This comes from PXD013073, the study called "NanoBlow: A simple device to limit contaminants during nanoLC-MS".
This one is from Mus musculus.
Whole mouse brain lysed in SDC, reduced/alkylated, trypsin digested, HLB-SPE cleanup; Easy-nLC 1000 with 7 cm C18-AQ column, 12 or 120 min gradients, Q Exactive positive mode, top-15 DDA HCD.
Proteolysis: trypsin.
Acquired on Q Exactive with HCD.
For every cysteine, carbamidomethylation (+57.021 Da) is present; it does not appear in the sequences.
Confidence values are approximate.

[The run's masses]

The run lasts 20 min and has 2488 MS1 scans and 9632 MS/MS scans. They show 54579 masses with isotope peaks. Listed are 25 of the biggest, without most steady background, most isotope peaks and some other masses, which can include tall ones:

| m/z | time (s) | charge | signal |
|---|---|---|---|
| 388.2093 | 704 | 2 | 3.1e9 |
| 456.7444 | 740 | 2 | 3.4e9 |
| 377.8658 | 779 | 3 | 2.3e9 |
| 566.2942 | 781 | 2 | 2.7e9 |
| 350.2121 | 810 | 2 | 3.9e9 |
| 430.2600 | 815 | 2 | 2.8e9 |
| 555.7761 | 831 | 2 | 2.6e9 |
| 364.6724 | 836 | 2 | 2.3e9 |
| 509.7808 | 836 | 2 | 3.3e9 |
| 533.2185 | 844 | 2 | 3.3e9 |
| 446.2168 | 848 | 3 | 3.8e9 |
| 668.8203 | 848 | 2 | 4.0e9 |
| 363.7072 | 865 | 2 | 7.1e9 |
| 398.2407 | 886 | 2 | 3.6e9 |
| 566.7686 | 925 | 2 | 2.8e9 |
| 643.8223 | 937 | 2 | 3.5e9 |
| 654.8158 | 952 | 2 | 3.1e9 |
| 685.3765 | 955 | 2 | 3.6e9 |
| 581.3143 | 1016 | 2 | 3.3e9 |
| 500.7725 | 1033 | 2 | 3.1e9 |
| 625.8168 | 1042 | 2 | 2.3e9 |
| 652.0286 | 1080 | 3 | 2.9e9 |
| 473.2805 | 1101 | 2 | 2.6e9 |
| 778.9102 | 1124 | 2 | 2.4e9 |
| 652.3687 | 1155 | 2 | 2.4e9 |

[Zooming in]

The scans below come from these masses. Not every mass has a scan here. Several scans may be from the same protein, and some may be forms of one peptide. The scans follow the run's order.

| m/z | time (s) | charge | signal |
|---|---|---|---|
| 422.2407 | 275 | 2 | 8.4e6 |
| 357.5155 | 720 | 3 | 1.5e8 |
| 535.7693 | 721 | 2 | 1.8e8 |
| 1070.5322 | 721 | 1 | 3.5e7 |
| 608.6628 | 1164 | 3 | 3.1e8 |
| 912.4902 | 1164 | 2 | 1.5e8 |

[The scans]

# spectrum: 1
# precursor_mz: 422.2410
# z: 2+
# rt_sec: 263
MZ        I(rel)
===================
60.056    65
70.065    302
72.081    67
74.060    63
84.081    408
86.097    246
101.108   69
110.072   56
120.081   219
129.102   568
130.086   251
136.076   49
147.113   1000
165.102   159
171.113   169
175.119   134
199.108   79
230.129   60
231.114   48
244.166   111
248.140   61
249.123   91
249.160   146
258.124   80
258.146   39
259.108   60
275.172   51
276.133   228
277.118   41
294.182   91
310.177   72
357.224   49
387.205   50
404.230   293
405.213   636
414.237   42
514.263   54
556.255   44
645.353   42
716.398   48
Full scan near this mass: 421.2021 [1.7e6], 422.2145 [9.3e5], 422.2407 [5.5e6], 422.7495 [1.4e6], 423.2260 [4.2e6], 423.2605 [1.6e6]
Peak labels: none made
What it could be: none found

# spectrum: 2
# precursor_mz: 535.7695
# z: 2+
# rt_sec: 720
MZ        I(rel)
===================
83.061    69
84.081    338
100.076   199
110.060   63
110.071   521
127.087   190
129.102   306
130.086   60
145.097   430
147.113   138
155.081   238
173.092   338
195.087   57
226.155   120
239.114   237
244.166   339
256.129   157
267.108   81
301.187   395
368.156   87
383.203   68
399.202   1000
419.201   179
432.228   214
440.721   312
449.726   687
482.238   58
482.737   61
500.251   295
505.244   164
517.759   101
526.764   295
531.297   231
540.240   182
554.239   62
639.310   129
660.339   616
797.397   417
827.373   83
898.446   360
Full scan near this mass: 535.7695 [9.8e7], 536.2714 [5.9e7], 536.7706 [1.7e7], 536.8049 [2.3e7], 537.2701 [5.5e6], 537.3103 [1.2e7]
Peak labels:
mz,ion
147.113,y1
244.166,y2
301.187,y3
432.228,y4
531.297,y5
660.339,y6
797.397,y7
399.202,y7++
898.446,y8
449.726,y8++
500.251,y9++
173.092,b2
540.240,b5
639.310,b6
827.373,b8
129.102,y1-H2O
130.086,y1-NH3
226.155,y2-H2O
440.721,y8-H2O++
155.081,b2-H2O
256.129,b3-H2O
145.097,a2
526.764,precursor-H2O++
239.114,internal TH
267.108,internal HE
368.156,internal THE
84.081,immonium K-NH3
110.071,immonium H
What it could be:
#1 ATTHEVMGPK	near certain, 99%
Source protein: Clathrin coat assembly protein AP180 (Snap91, Q61548)

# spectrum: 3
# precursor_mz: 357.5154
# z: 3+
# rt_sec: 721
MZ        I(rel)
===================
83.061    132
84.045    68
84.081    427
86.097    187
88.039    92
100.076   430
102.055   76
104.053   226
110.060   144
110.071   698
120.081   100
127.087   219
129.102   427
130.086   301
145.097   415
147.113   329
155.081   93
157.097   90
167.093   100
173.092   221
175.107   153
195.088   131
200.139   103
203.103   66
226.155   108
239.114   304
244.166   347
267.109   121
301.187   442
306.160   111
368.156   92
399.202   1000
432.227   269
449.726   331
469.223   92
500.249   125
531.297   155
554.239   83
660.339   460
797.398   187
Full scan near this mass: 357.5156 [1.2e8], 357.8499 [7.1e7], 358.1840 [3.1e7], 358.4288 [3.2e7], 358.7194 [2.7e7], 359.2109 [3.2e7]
Same neutral mass as scan 2, at another charge and at about the same time. The peaks in common include that scan's y3, y4, y5, y6, y7, y7++, y8++ and y9++.
Peak labels:
mz,ion
147.113,y1
244.166,y2
301.187,y3
432.227,y4
531.297,y5
660.339,y6
797.398,y7
399.202,y7++
449.726,y8++
500.249,y9++
173.092,b2
129.102,y1-H2O
130.086,y1-NH3
226.155,y2-H2O
155.081,b2-H2O
145.097,a2
175.107,internal TT-CO
203.103,internal TT
239.114,internal TH
267.109,internal HE
368.156,internal THE
84.045,immonium E-H2O
84.081,immonium K-NH3
102.055,immonium E
104.053,immonium M
110.071,immonium H
What it could be:
#1 ATTHEVMGPK	near certain, 99%
Source protein: Clathrin coat assembly protein AP180 (Snap91, Q61548)

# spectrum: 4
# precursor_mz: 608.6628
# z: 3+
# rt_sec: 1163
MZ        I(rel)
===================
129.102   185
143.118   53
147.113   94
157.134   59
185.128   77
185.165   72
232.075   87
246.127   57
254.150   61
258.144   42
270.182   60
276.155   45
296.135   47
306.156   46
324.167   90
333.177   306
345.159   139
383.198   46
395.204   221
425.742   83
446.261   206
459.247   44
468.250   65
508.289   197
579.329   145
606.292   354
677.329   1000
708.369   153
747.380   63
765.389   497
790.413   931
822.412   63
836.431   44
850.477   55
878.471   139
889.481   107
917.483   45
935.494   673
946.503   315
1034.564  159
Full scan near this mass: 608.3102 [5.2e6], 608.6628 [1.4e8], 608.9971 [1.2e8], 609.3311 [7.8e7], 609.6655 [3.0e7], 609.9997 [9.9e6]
Peak labels:
mz,ion
147.113,y1
276.155,y2
333.177,y3
446.261,y4
606.292,y5
677.329,y6
790.413,y7
889.481,y8
946.503,y9
324.167,b3
395.204,b4
508.289,b5
579.329,b6
708.369,b7
765.389,b8
383.198,b8++
878.471,b9
935.494,b10
468.250,b10++
1034.564,b11
129.102,y1-H2O
258.144,y2-H2O
306.156,b3-H2O
747.380,b8-H2O
917.483,b10-H2O
459.247,b10-H2O++
850.477,a9
157.134,internal AL-CO
185.128,internal AL
232.075,internal AC
270.182,internal LGV
296.135,internal SHA
345.159,internal IAC
What it could be:
#1 VSHALAEGLGVIACIGEK	near certain, 99%
Source protein: Triosephosphate isomerase (Tpi1, P17751)

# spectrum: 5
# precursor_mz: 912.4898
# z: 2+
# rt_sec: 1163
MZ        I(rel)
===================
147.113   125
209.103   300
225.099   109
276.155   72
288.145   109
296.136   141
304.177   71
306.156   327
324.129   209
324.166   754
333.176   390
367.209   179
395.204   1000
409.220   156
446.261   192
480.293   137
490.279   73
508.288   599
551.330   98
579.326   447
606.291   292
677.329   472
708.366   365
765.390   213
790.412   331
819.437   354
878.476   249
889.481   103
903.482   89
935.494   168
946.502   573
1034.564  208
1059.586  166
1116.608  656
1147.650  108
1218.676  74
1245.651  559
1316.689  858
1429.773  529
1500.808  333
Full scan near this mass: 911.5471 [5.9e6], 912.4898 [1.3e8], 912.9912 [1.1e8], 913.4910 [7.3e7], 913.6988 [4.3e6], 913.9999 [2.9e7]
Same neutral mass as scan 4, in a different charge state and at about the same time. Recurring here: that scan's y2, y3, y4, y5, y6, y7, y8 and y9.
Peak labels:
mz,ion
147.113,y1
276.155,y2
333.176,y3
446.261,y4
606.291,y5
677.329,y6
790.412,y7
889.481,y8
946.502,y9
1059.586,y10
1116.608,y11
1245.651,y12
1316.689,y13
1429.773,y14
1500.808,y15
819.437,y16++
324.166,b3
395.204,b4
508.288,b5
579.326,b6
708.366,b7
765.390,b8
878.476,b9
935.494,b10
1034.564,b11
1147.650,b12
1218.676,b13
306.156,b3-H2O
490.279,b5-H2O
367.209,a4
480.293,a5
551.330,a6
903.482,precursor-H2O++
209.103,internal HA
225.099,internal SH
296.136,internal SHA
409.220,internal SHAL
What it could be:
#1 VSHALAEGLGVIACIGEK	near certain, 99%
Source protein: Triosephosphate isomerase (Tpi1, P17751)

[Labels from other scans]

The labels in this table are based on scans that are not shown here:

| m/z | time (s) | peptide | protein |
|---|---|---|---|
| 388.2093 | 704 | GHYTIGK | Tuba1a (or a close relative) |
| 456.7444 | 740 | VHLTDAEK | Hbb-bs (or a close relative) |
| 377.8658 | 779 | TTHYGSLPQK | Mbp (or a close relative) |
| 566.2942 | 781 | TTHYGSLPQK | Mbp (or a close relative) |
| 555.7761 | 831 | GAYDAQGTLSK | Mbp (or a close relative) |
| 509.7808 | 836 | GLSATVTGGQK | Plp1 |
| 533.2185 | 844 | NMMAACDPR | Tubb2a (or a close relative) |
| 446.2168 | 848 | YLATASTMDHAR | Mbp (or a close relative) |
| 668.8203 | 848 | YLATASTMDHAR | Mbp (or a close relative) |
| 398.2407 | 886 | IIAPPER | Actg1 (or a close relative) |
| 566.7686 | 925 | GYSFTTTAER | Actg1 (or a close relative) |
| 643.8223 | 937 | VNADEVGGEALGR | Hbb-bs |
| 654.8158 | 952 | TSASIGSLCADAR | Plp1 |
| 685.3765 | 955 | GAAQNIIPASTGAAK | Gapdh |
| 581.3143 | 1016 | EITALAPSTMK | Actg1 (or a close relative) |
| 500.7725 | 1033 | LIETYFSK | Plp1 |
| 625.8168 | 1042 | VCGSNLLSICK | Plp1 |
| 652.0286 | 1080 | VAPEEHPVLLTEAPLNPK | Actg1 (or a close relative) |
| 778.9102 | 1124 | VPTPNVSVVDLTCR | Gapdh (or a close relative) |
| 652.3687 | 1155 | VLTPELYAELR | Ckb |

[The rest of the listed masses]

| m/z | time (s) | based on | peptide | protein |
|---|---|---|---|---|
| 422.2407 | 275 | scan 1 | not assigned | - |
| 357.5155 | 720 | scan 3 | ATTHEVMGPK | Snap91 |
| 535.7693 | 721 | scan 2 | ATTHEVMGPK | Snap91 |
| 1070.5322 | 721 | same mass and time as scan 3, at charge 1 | ATTHEVMGPK | Snap91 |
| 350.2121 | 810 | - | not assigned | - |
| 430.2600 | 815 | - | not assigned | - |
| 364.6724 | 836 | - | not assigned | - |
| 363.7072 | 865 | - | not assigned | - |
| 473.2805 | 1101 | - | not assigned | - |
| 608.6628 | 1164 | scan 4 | VSHALAEGLGVIACIGEK | Tpi1 |
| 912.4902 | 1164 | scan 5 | VSHALAEGLGVIACIGEK | Tpi1 |